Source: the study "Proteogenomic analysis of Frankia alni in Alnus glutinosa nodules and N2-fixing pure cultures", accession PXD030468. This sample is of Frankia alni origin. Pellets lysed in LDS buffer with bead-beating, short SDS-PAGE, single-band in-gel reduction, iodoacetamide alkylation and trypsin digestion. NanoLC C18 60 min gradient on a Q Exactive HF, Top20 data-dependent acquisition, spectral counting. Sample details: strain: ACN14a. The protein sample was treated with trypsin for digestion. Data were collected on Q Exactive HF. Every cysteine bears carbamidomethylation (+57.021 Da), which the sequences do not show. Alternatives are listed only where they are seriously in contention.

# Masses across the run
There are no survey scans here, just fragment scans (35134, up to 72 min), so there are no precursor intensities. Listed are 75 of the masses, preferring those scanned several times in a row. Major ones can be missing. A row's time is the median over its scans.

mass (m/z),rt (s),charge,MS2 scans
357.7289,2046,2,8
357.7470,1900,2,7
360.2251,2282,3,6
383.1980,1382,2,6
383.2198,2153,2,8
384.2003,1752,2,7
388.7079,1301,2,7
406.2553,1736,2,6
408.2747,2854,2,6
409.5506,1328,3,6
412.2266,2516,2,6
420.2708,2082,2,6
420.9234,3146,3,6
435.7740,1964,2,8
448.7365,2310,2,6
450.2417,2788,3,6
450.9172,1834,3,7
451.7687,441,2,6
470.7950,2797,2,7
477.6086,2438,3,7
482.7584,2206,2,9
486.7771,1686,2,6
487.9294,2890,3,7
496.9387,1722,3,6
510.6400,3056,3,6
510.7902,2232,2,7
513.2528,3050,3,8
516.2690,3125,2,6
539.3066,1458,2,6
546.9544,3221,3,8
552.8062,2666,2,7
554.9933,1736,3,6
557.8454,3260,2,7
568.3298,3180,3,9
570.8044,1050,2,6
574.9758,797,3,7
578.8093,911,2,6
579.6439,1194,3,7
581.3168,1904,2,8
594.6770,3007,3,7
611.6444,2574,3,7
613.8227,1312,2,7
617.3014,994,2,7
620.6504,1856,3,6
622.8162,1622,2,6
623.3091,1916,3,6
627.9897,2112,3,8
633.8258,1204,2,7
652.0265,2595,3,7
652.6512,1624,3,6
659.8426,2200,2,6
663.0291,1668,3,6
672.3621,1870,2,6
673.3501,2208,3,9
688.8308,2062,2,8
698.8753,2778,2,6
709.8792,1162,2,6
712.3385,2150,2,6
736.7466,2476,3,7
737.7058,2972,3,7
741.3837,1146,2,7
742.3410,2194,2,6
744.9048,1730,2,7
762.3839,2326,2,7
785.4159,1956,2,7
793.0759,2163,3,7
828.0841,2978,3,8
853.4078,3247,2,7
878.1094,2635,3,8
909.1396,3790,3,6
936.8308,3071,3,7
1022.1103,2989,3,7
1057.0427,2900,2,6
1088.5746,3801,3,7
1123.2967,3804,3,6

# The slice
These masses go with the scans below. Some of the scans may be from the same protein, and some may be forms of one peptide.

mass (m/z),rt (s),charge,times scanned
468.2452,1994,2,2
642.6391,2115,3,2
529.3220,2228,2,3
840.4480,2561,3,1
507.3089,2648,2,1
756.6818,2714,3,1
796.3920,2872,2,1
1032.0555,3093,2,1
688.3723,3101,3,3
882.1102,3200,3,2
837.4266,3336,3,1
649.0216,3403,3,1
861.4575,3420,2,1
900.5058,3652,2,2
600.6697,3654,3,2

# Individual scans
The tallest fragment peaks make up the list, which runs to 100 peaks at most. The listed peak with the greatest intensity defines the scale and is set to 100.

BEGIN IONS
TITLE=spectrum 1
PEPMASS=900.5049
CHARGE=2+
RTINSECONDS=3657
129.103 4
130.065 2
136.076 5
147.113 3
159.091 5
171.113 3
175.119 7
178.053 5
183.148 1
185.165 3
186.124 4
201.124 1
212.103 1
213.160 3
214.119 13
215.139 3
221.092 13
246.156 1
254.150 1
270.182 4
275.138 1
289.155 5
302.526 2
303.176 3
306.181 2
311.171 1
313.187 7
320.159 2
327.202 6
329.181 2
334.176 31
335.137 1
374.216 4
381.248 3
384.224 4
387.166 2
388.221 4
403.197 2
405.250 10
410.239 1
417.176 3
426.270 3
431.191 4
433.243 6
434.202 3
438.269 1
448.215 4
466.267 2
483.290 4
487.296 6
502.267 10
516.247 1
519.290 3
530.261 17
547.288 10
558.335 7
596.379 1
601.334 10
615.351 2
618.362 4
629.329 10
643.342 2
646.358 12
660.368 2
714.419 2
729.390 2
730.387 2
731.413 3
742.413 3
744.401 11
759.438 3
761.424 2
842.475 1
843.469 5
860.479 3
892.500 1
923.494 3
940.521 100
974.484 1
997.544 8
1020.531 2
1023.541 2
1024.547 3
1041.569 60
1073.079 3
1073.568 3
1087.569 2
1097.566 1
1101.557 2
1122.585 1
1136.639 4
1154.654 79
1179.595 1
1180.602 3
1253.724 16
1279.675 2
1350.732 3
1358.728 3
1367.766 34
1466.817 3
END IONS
Likeliest peptide: YGLVNVLTPVGEALAGAR [almost certain]
Peak annotations:
immonium Y 136.076
int(GL) 171.113
y(1) 175.119
int(LV-CO) 185.165
int(VN-CO) 186.124
int(LV) 213.160
int(VN) 214.119
int(LT) 215.139
b(2) 221.092
y(2) 246.156
int(PVG) 254.150
int(GLV) 270.182
y(3) 303.176
a(3) 306.181
int(VNV) 313.187
int(LVN) 327.202
b(3) 334.176
y(4) 374.216
int(GLVN) 384.224
a(4) 405.250
int(LVNV) 426.270
b(4) 433.243
y(5) 487.296
a(5) 519.290
b(5)-NH3 530.261
b(5) 547.288
y(6) 558.335
y(13)-H2O++ 618.362
b(6)-NH3 629.329
b(6) 646.358
b(7)-NH3 742.413
y(8) 744.401
b(7) 759.438
b(8)-H2O 842.475
y(9) 843.469
y(10)-NH3 923.494
y(10) 940.521
y(11)-NH3 1024.547
y(11) 1041.569
y(12)-H2O 1136.639
y(12) 1154.654
y(13) 1253.724
y(14)-NH3 1350.732
y(14) 1367.766

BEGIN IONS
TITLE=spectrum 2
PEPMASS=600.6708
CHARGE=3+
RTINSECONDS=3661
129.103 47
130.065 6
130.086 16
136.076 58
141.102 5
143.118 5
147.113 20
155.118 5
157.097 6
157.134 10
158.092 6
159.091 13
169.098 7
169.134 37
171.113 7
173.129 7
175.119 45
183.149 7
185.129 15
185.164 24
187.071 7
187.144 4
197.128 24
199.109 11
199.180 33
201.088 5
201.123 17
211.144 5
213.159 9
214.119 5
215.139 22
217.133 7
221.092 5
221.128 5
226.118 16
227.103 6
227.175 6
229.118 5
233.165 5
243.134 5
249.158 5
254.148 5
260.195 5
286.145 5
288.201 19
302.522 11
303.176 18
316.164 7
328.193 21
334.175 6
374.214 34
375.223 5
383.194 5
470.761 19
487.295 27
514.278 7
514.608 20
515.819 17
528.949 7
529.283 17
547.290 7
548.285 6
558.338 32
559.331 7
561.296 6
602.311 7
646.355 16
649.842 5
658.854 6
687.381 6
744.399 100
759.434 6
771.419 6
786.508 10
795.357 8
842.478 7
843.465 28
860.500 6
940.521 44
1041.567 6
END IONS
Same neutral mass as scan 1, at another charge and at about the same time. Recurring here: that scan's y(3), y(4), y(5), y(6), y(8), y(9), y(10) and y(11).
Likeliest peptide: YGLVNVLTPVGEALAGAR [almost certain]
Peak annotations:
int(VG-CO) 129.103
immonium Y 136.076
int(GL-CO) 143.118
int(VG) 157.097
int(AL-CO) 157.134
y(1)-NH3 158.092
int(PV-CO) 169.134
int(GL) 171.113
y(1) 175.119
int(AL) 185.129
int(LV-CO) 185.164
int(GE) 187.071
int(LT-CO) 187.144
int(PV) 197.128
int(TP) 199.109
int(EA) 201.088
int(LV) 213.159
int(VN) 214.119
int(LT) 215.139
b(2) 221.092
int(PVG) 254.148
y(3)-NH3 286.145
y(3) 303.176
b(3)-H2O 316.164
b(3) 334.175
y(4) 374.214
int(PVGE) 383.194
y(10)++ 470.761
y(5) 487.295
b(5)-H2O 529.283
b(5) 547.290
y(6) 558.338
b(6) 646.355
y(7) 687.381
y(8) 744.399
b(7) 759.434
b(8)-H2O 842.478
y(9) 843.465
b(8) 860.500
y(10) 940.521
y(11) 1041.567

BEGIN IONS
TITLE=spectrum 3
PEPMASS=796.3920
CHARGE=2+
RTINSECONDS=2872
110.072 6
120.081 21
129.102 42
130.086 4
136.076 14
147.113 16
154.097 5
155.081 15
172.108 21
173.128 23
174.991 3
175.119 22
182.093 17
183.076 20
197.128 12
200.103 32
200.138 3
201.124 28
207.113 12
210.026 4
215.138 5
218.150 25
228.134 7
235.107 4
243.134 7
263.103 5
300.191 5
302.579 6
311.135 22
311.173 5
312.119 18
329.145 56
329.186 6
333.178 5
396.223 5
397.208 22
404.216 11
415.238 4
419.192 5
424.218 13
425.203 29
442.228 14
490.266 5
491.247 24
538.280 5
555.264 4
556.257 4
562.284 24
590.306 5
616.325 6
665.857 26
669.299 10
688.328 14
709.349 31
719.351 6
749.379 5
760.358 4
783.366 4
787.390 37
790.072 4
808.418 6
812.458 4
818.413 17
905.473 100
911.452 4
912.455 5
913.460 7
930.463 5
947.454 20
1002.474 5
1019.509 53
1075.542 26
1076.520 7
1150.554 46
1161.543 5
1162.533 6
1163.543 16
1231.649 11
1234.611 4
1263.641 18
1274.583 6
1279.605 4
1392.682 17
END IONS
Likeliest peptide: QAEIMNPVFASADAK [almost certain]
Peak annotations:
immonium F 120.081
y(1)-H2O 129.102
y(1)-NH3 130.086
y(1) 147.113
a(2) 172.108
b(2)-H2O 182.093
b(2)-NH3 183.076
int(PV) 197.128
b(2) 200.103
y(2)-H2O 200.138
y(2)-NH3 201.124
int(EI-CO) 215.138
y(2) 218.150
int(EI) 243.134
b(3)-H2O 311.135
int(NPV) 311.173
b(3)-NH3 312.119
b(3) 329.145
y(3) 333.178
y(4) 404.216
b(4)-H2O 424.218
b(4)-NH3 425.203
b(4) 442.228
y(5) 491.247
b(5)-H2O 555.264
y(6) 562.284
b(6)-H2O 669.299
y(13)-NH3++ 688.328
y(7) 709.349
prec-H2O++ 787.390
y(8) 808.418
y(9) 905.473
y(10) 1019.509
y(11) 1150.554
y(12) 1263.641
y(13) 1392.682

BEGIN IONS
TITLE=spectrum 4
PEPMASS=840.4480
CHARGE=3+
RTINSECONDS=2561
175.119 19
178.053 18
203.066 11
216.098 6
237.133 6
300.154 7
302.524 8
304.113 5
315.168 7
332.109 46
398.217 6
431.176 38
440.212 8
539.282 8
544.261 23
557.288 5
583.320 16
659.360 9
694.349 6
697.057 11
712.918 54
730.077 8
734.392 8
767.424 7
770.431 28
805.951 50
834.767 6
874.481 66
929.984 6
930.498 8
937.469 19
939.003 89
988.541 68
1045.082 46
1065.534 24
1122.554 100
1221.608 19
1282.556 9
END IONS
Likeliest peptide: SDEVLVEHADGVTVITINRPQAR [highly likely]
Peak annotations:
y(1) 175.119
b(2) 203.066
a(3) 304.113
b(3) 332.109
b(4) 431.176
b(5) 544.261
y(13)++ 712.918
y(20)+++ 730.077
y(14)++ 770.431
y(15)++ 805.951
prec-NH3+++ 834.767
y(16)++ 874.481
y(17)-NH3++ 930.498
y(17)++ 939.003
y(18)++ 988.541
y(19)++ 1045.082

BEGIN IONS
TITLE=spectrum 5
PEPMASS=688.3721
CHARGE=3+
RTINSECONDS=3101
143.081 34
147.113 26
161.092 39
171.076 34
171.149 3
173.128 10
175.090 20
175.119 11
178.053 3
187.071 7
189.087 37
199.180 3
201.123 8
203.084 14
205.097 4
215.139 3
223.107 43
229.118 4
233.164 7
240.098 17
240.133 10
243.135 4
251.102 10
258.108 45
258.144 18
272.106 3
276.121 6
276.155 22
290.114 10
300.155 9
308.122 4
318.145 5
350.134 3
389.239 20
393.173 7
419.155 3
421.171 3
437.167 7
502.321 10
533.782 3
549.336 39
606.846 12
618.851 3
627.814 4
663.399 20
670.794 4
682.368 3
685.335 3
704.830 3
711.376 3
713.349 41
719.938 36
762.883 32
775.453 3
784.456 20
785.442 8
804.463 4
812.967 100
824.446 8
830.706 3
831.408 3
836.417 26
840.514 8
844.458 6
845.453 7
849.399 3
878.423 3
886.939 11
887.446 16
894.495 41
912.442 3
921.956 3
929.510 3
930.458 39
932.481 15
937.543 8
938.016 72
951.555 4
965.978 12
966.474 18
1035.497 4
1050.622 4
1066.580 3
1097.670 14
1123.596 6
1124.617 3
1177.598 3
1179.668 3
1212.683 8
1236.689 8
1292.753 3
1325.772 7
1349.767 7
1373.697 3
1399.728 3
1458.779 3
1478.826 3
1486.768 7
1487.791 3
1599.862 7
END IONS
Likeliest peptide: STSYGELLDTRPQIIIEK [almost certain]
Peak annotations:
y(1) 147.113
a(2) 161.092
b(2)-H2O 171.076
int(GE) 187.071
b(2) 189.087
int(LD-CO) 201.123
int(EL-CO) 215.139
int(SY-CO) 223.107
int(LD) 229.118
int(EL) 243.135
int(SY) 251.102
b(3)-H2O 258.108
y(2)-H2O 258.144
b(3) 276.121
y(2) 276.155
int(SYG-H2O) 290.114
int(GEL) 300.155
int(SYG) 308.122
int(YGE) 350.134
y(3) 389.239
b(4)-H2O 421.171
int(SYGE) 437.167
y(4) 502.321
y(9)++ 549.336
y(10)++ 606.846
y(11)++ 663.399
prec-H2O+++ 682.368
y(12)++ 719.938
y(13)-H2O++ 775.453
y(13)++ 784.456
y(14)-NH3++ 804.463
y(14)++ 812.967
y(7) 840.514
b(16)++ 894.495
y(16)-NH3++ 929.510
y(16)++ 938.016
y(9) 1097.670
y(10) 1212.683
y(11) 1325.772

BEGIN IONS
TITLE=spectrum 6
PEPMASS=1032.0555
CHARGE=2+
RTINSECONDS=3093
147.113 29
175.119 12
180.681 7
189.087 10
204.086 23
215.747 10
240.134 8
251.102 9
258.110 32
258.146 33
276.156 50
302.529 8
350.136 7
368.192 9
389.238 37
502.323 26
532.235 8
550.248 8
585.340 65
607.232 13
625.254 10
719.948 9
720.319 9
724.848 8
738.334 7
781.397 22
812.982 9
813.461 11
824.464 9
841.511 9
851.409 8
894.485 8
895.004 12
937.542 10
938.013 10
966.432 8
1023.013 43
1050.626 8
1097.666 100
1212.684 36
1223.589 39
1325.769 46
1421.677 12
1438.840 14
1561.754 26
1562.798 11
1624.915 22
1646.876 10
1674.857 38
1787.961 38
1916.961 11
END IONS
Same neutral mass as scan 5, at another charge and at about the same time. The peaks in common include that scan's y(3), y(4), y(9), y(10), y(11), y(12)++, y(14)++ and y(16)++.
Likeliest peptide: STSYGELLDTRPQIIIEK [almost certain]
Peak annotations:
y(1) 147.113
b(2) 189.087
int(SY) 251.102
b(3)-H2O 258.110
y(2)-H2O 258.146
y(2) 276.156
int(YGE) 350.136
y(3) 389.238
y(4) 502.323
b(6)-H2O 607.232
b(6) 625.254
y(12)++ 719.948
b(7)-H2O 720.319
b(13)++ 724.848
b(7) 738.334
b(14)++ 781.397
y(14)++ 812.982
b(8) 851.409
b(16)++ 894.485
y(16)++ 938.013
b(9) 966.432
y(9) 1097.666
y(10) 1212.684
b(11) 1223.589
y(11) 1325.769
y(12) 1438.840
y(14) 1624.915
a(15) 1646.876
b(15) 1674.857
b(16) 1787.961
b(17) 1916.961

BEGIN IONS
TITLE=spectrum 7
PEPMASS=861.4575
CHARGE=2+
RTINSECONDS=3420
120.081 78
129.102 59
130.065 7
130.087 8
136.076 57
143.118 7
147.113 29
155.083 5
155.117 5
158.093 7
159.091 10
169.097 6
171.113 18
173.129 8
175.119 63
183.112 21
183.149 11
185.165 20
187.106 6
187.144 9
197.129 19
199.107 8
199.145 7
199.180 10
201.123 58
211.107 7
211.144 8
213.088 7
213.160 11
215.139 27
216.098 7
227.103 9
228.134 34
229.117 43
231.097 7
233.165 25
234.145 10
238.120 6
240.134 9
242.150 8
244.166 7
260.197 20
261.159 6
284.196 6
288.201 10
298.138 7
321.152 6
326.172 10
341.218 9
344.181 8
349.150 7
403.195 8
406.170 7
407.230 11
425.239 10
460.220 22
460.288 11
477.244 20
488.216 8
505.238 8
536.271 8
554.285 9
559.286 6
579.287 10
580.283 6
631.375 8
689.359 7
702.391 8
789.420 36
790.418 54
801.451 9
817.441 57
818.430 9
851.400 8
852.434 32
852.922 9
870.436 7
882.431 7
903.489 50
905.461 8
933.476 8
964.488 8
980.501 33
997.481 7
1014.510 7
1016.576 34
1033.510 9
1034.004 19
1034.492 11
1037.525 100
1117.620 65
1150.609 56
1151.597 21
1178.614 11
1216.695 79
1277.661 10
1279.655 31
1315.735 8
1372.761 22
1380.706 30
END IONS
Likeliest peptide: EVLTELGYGETEILR [highly likely]
Peak annotations:
immonium Y 136.076
y(1)-NH3 158.093
y(1) 175.119
a(2) 201.123
b(2)-H2O 211.107
b(2) 229.117
y(2) 288.201
int(LTE-H2O) 326.172
int(LTE) 344.181
b(4)-H2O 425.239
b(5)-H2O 554.285
y(5) 631.375
y(7) 817.441
prec-H2O++ 852.434
prec-NH3++ 852.922
b(8) 905.461
y(8) 980.501
y(9) 1037.525
y(10) 1150.609
y(11) 1279.655
y(12) 1380.706

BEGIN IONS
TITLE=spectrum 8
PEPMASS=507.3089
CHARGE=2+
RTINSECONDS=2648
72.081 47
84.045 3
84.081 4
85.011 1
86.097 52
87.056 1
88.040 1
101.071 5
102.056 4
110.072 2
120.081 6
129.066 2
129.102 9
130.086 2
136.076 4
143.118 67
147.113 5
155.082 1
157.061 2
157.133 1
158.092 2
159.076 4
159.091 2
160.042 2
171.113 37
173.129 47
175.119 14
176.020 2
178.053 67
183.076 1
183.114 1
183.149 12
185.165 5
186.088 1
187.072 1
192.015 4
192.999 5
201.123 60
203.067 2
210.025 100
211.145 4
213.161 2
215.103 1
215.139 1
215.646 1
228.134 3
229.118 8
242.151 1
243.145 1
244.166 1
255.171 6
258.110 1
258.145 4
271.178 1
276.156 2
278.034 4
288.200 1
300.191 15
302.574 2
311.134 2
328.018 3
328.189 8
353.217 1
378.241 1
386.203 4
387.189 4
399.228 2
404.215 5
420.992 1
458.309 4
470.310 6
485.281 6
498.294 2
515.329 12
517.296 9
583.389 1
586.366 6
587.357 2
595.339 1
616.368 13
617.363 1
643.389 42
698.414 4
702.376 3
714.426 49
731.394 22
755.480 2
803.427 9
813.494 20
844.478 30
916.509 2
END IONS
Likeliest peptide: SLVAGAGGLLR [almost certain]
Peak annotations:
immonium V 72.081
immonium L/I 86.097
int(AG-CO) 101.071
int(AG) 129.066
int(VA-CO) 143.118
y(1)-NH3 158.092
int(VA) 171.113
a(2) 173.129
y(1) 175.119
b(2)-H2O 183.114
int(LV-CO) 185.165
int(GAG) 186.088
b(2) 201.123
int(LV) 213.161
int(VAG) 228.134
y(2)-NH3 271.178
y(2) 288.200
b(3) 300.191
b(4)-H2O 353.217
y(4) 458.309
y(5) 515.329
y(6) 586.366
y(7) 643.389
y(8) 714.426
y(9) 813.494

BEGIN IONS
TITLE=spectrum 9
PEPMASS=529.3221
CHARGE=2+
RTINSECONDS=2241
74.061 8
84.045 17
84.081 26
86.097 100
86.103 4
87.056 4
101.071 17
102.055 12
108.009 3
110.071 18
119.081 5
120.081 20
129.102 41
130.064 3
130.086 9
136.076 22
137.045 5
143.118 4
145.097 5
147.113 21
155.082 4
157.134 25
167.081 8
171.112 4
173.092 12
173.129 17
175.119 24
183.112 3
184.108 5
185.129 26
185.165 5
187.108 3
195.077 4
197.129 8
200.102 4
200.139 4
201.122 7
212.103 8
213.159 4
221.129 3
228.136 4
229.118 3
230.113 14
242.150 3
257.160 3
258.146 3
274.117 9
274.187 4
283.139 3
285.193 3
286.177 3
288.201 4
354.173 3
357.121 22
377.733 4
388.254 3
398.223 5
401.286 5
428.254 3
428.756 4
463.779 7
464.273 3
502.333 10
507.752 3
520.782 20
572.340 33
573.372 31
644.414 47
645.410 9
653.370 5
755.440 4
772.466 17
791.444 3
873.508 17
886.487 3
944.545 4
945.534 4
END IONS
Likeliest peptide: LATQAATLLR [almost certain]
Peak annotations:
immonium T 74.061
immonium Q-NH3 84.045
immonium L/I 86.097
immonium Q 101.071
a(2) 157.134
y(1) 175.119
b(2) 185.129
b(3) 286.177
y(2) 288.201
y(7)-H2O++ 377.733
y(3) 401.286
y(8)-H2O++ 428.254
y(8)-NH3++ 428.756
y(9)-H2O++ 463.779
y(9)-NH3++ 464.273
y(4) 502.333
y(5) 573.372
y(6) 644.414
y(7)-NH3 755.440
y(7) 772.466
y(8) 873.508
y(9) 944.545

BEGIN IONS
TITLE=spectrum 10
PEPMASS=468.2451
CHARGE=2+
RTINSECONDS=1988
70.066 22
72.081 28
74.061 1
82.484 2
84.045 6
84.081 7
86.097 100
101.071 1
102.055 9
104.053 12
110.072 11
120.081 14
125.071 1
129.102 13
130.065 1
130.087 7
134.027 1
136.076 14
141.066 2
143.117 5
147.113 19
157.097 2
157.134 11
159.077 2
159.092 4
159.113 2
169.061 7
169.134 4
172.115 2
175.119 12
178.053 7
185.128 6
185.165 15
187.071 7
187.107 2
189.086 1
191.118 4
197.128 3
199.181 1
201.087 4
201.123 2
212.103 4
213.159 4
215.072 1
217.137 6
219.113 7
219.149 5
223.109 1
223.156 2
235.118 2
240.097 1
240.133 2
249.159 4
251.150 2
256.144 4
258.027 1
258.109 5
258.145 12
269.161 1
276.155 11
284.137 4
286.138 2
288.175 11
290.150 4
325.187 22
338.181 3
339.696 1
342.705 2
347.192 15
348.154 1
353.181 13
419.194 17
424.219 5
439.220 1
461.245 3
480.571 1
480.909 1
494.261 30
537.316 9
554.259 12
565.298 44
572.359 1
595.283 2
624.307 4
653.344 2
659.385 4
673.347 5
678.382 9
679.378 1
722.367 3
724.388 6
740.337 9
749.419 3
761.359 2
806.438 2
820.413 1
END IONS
Likeliest peptide: EGALAFAEK [almost certain]
Peak annotations:
immonium E-H2O 84.045
immonium K-NH3 84.081
immonium L/I 86.097
a(1) 102.055
immonium F 120.081
y(1)-H2O 129.102
y(1)-NH3 130.087
y(1) 147.113
int(AL-CO) 157.134
a(2) 159.077
b(2)-H2O 169.061
int(AL) 185.128
b(2) 187.071
int(AF-CO) 191.118
int(AE) 201.087
int(AF) 219.113
b(3)-H2O 240.097
b(3) 258.109
y(2)-H2O 258.145
y(2) 276.155
int(AFA) 290.150
y(6)++ 339.696
y(3) 347.192
int(FAE) 348.154
b(4)-H2O 353.181
int(AFAE) 419.194
b(5)-H2O 424.219
y(4) 494.261
y(5) 565.298
y(6) 678.382
y(7) 749.419
y(8) 806.438

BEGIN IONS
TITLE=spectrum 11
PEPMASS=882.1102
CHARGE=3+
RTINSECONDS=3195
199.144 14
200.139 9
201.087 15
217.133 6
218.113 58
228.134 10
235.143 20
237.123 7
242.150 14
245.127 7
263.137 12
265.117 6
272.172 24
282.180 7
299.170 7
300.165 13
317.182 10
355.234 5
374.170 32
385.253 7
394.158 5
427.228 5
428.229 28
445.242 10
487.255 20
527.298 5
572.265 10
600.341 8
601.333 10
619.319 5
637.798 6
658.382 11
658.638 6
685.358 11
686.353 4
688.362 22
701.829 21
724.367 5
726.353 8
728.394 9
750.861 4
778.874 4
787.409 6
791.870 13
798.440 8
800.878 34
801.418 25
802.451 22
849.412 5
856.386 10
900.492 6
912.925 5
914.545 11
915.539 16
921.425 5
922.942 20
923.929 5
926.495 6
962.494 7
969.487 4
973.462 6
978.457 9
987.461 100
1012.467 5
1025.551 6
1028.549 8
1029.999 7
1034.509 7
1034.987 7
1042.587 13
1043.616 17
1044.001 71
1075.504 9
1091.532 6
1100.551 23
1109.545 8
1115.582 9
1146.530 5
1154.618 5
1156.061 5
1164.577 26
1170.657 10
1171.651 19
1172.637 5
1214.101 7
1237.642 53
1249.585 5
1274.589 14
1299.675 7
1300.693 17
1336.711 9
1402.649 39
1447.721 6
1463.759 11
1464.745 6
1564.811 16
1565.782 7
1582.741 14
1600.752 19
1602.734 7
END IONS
Likeliest peptide: VYAGPTHPHDAQQPTPFEIIQVAQ [almost certain]
Peak annotations:
int(QV-CO) 200.139
y(2)-NH3 201.087
y(2) 218.113
int(QV) 228.134
a(2) 235.143
int(IQ) 242.150
b(2)-H2O 245.127
b(2) 263.137
y(3)-H2O 299.170
y(3) 317.182
int(IIQ) 355.234
int(PFE) 374.170
y(4)-H2O 427.228
y(4) 445.242
int(PFEI) 487.255
int(PFEII) 600.341
b(12)++ 637.798
int(PTPFEI) 685.358
b(13)++ 701.829
b(7) 726.353
int(PFEIIQ) 728.394
b(15)-H2O++ 791.870
b(15)++ 800.878
b(16)++ 849.412
b(17)++ 922.942
b(18)-H2O++ 978.457
b(18)++ 987.461
b(19)-H2O++ 1034.987
b(19)++ 1044.001
b(10) 1075.504
b(20)-H2O++ 1091.532
b(20)++ 1100.551
b(11) 1146.530
b(21)++ 1164.577
b(22)++ 1214.101
b(12) 1274.589
b(13) 1402.649
b(15)-H2O 1582.741
b(15) 1600.752

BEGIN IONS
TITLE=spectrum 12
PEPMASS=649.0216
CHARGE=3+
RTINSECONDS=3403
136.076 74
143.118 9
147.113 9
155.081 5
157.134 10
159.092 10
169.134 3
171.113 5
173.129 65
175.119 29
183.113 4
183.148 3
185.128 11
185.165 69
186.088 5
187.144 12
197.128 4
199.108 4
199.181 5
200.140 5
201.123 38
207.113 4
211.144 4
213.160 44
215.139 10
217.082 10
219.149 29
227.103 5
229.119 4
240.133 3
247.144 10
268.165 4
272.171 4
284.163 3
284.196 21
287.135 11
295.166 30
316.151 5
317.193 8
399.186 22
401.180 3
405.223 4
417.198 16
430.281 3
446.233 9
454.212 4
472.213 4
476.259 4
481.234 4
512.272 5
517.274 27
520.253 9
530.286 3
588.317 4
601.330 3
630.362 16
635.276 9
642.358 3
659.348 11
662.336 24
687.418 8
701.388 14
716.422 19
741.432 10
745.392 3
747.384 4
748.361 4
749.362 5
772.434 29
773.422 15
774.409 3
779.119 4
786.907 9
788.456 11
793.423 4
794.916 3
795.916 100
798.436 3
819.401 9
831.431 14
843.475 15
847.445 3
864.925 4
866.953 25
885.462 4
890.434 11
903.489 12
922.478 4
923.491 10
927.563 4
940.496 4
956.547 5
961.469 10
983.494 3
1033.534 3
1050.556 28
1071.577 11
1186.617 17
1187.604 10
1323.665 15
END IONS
Likeliest peptide: VLAAPGIHDDLAAALAEAAR [almost certain]
Peak annotations:
int(GI-CO) 143.118
int(PG) 155.081
int(LA-CO) 157.134
int(GI) 171.113
y(1) 175.119
int(LA) 185.128
a(2) 185.165
int(DL-CO) 201.123
b(2) 213.160
int(DL) 229.119
int(AAP) 240.133
int(PGI) 268.165
b(3) 284.196
y(3) 317.193
int(PGIH) 405.223
y(4) 446.233
y(5) 517.274
int(PGIHD) 520.253
y(6) 630.362
int(PGIHDD) 635.276
y(13)++ 662.336
y(7) 701.388
b(8)-H2O 741.432
y(15)++ 747.384
y(8) 772.434
y(16)-H2O++ 786.907
y(16)++ 795.916
y(17)++ 831.431
y(9) 843.475
y(18)++ 866.953
y(19)++ 923.491
y(10) 956.547
y(11) 1071.577
y(12) 1186.617
y(13) 1323.665

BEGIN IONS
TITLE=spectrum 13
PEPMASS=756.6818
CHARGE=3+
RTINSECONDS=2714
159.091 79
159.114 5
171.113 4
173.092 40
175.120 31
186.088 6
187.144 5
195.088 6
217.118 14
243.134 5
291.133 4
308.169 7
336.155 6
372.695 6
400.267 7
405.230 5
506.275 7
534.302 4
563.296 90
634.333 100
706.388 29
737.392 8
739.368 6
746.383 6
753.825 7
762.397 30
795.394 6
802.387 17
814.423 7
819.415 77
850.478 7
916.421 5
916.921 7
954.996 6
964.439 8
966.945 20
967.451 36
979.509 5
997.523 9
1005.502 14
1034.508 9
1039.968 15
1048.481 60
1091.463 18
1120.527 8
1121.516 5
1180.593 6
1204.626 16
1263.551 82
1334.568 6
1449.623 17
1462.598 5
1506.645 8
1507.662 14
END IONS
Likeliest peptide: TAYTLRPDDDDWGQAGTMVR [almost certain]
Peak annotations:
immonium W 159.091
b(2) 173.092
y(1) 175.120
int(GQ) 186.088
b(3) 336.155
y(7)-H2O++ 372.695
y(3) 405.230
y(4) 506.275
int(YTLR) 534.302
y(5) 563.296
y(6) 634.333
b(6) 706.388
b(13)++ 753.825
y(7) 762.397
y(8)-NH3 802.387
y(8) 819.415
y(16)++ 916.421
y(16)++ 13C 916.921
y(17)++ 966.945
y(17)++ 13C 967.451
y(9) 1005.502
y(18)-NH3++ 1039.968
y(18)++ 1048.481
y(10) 1120.527
b(11) 1263.551
b(12) 1449.623
b(13) 1506.645

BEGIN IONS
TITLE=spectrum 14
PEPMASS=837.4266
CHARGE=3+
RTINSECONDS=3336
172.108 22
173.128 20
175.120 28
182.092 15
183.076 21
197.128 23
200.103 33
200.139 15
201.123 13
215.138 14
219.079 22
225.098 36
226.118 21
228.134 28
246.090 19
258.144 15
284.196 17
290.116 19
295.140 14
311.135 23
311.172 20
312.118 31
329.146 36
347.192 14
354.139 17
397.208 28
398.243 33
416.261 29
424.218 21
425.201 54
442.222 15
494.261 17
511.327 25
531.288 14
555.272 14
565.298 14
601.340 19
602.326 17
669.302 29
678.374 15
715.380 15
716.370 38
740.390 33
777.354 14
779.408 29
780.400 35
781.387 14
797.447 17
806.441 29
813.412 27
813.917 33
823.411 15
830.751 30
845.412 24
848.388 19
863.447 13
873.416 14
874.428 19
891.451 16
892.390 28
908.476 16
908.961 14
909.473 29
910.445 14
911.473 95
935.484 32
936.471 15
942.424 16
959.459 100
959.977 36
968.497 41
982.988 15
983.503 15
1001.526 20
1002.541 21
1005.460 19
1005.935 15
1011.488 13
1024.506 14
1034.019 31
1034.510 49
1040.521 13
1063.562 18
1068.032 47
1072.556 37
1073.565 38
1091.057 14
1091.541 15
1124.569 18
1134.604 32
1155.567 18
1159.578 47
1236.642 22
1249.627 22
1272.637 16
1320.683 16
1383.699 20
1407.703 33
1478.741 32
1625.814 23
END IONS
Likeliest peptide: QAEIMNPVFASADAKEGALAFAEK picked at isotope +2 [almost certain]
Peak annotations:
a(2) 172.108
b(2)-H2O 182.092
b(2)-NH3 183.076
b(2) 200.103
y(2)-H2O 258.144
b(3)-H2O 311.135
int(NPV) 311.172
b(3)-NH3 312.118
b(3) 329.146
y(3) 347.192
b(4)-H2O 424.218
b(4)-NH3 425.201
b(4) 442.222
y(4) 494.261
y(5) 565.298
b(6)-H2O 669.302
y(6) 678.374
y(8) 806.441
y(16)++ 813.412
y(16)++ 13C 813.917
prec-H2O+++ 830.751
y(18)++ 911.473
y(9) 935.484
y(19)-NH3++ 959.977
y(19)++ 968.497
y(20)++ 1034.019
y(10) 1063.562
y(11) 1134.604
y(12) 1249.627
y(13) 1320.683
y(14) 1407.703
y(15) 1478.741
y(16) 1625.814

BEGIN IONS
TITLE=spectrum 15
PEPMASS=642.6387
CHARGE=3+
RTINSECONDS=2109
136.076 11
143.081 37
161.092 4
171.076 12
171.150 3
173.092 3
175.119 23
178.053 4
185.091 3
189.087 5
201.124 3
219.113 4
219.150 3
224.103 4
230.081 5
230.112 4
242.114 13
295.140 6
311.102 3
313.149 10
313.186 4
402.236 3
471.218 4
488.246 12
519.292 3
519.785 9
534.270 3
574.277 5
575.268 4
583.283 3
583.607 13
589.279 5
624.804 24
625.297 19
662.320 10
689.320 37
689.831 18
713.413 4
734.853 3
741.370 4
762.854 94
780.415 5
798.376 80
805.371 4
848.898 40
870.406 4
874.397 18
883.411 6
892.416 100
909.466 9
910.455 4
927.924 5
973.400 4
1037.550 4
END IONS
Likeliest peptide: AASTAFETWRDTTPSER [almost certain]
Peak annotations:
b(2) 143.081
int(ST-CO) 161.092
int(ST-H2O) 171.076
int(TA) 173.092
y(1) 175.119
int(PS) 185.091
int(ST) 189.087
int(AF) 219.113
b(3) 230.112
b(4)-H2O 313.149
y(4)-NH3 471.218
y(4) 488.246
y(9)++ 574.277
y(10)++ 624.804
y(11)++ 689.320
y(12)++ 762.854
y(13)++ 798.376
y(7) 805.371
y(14)++ 848.898
y(15)-H2O++ 883.411
y(15)++ 892.416
y(16)++ 927.924

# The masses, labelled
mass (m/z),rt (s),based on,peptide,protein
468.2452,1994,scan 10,EGALAFAEK,Enoyl-CoA hydratase (Q0RJ70)
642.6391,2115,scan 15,AASTAFETWRDTTPSER,Aldehyde dehydrogenase (Q0RD28)
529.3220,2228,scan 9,LATQAATLLR,rplM
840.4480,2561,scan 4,SDEVLVEHADGVTVITINRPQAR,Enoyl-CoA hydratase (Q0RJ70)
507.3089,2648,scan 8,SLVAGAGGLLR,Enoyl-CoA hydratase (Q0RJ70)
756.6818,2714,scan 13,TAYTLRPDDDDWGQAGTMVR,katA
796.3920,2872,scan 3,QAEIMNPVFASADAK,Enoyl-CoA hydratase (Q0RJ70)
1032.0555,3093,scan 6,STSYGELLDTRPQIIIEK,rplM
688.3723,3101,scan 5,STSYGELLDTRPQIIIEK,rplM
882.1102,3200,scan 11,VYAGPTHPHDAQQPTPFEIIQVAQ,rplM
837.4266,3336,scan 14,QAEIMNPVFASADAKEGALAFAEK picked at isotope +2,Enoyl-CoA hydratase (Q0RJ70)
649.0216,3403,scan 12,VLAAPGIHDDLAAALAEAAR,Aldehyde dehydrogenase (Q0RD28)
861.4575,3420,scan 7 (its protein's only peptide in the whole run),EVLTELGYGETEILR,Formyl-CoA transferase (Q0RTP0) (rests on one peptide)
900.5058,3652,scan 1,YGLVNVLTPVGEALAGAR,Enoyl-CoA hydratase (Q0RJ70)
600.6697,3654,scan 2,YGLVNVLTPVGEALAGAR,Enoyl-CoA hydratase (Q0RJ70)

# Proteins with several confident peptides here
- Scans 1, 2, 3, 4, 8, 10 and 14: 6 peptides of Enoyl-CoA hydratase (FRAAL3799, Q0RJ70). These scans cover residues 2-24, 132-142, 170-187 and 223-246 of its 254 residues.
- Scans 5, 6, 9 and 11: 3 peptides of Large ribosomal subunit protein uL13 (rplM, Q0RRN9). These scans cover residues 15-24, 73-90 and 111-134 of its 134 residues.
- Scans 12 and 15: 2 peptides of Aldehyde dehydrogenase (FRAAL6022, Q0RD28). These scans cover residues 50-66 and 288-307 of its 476 residues.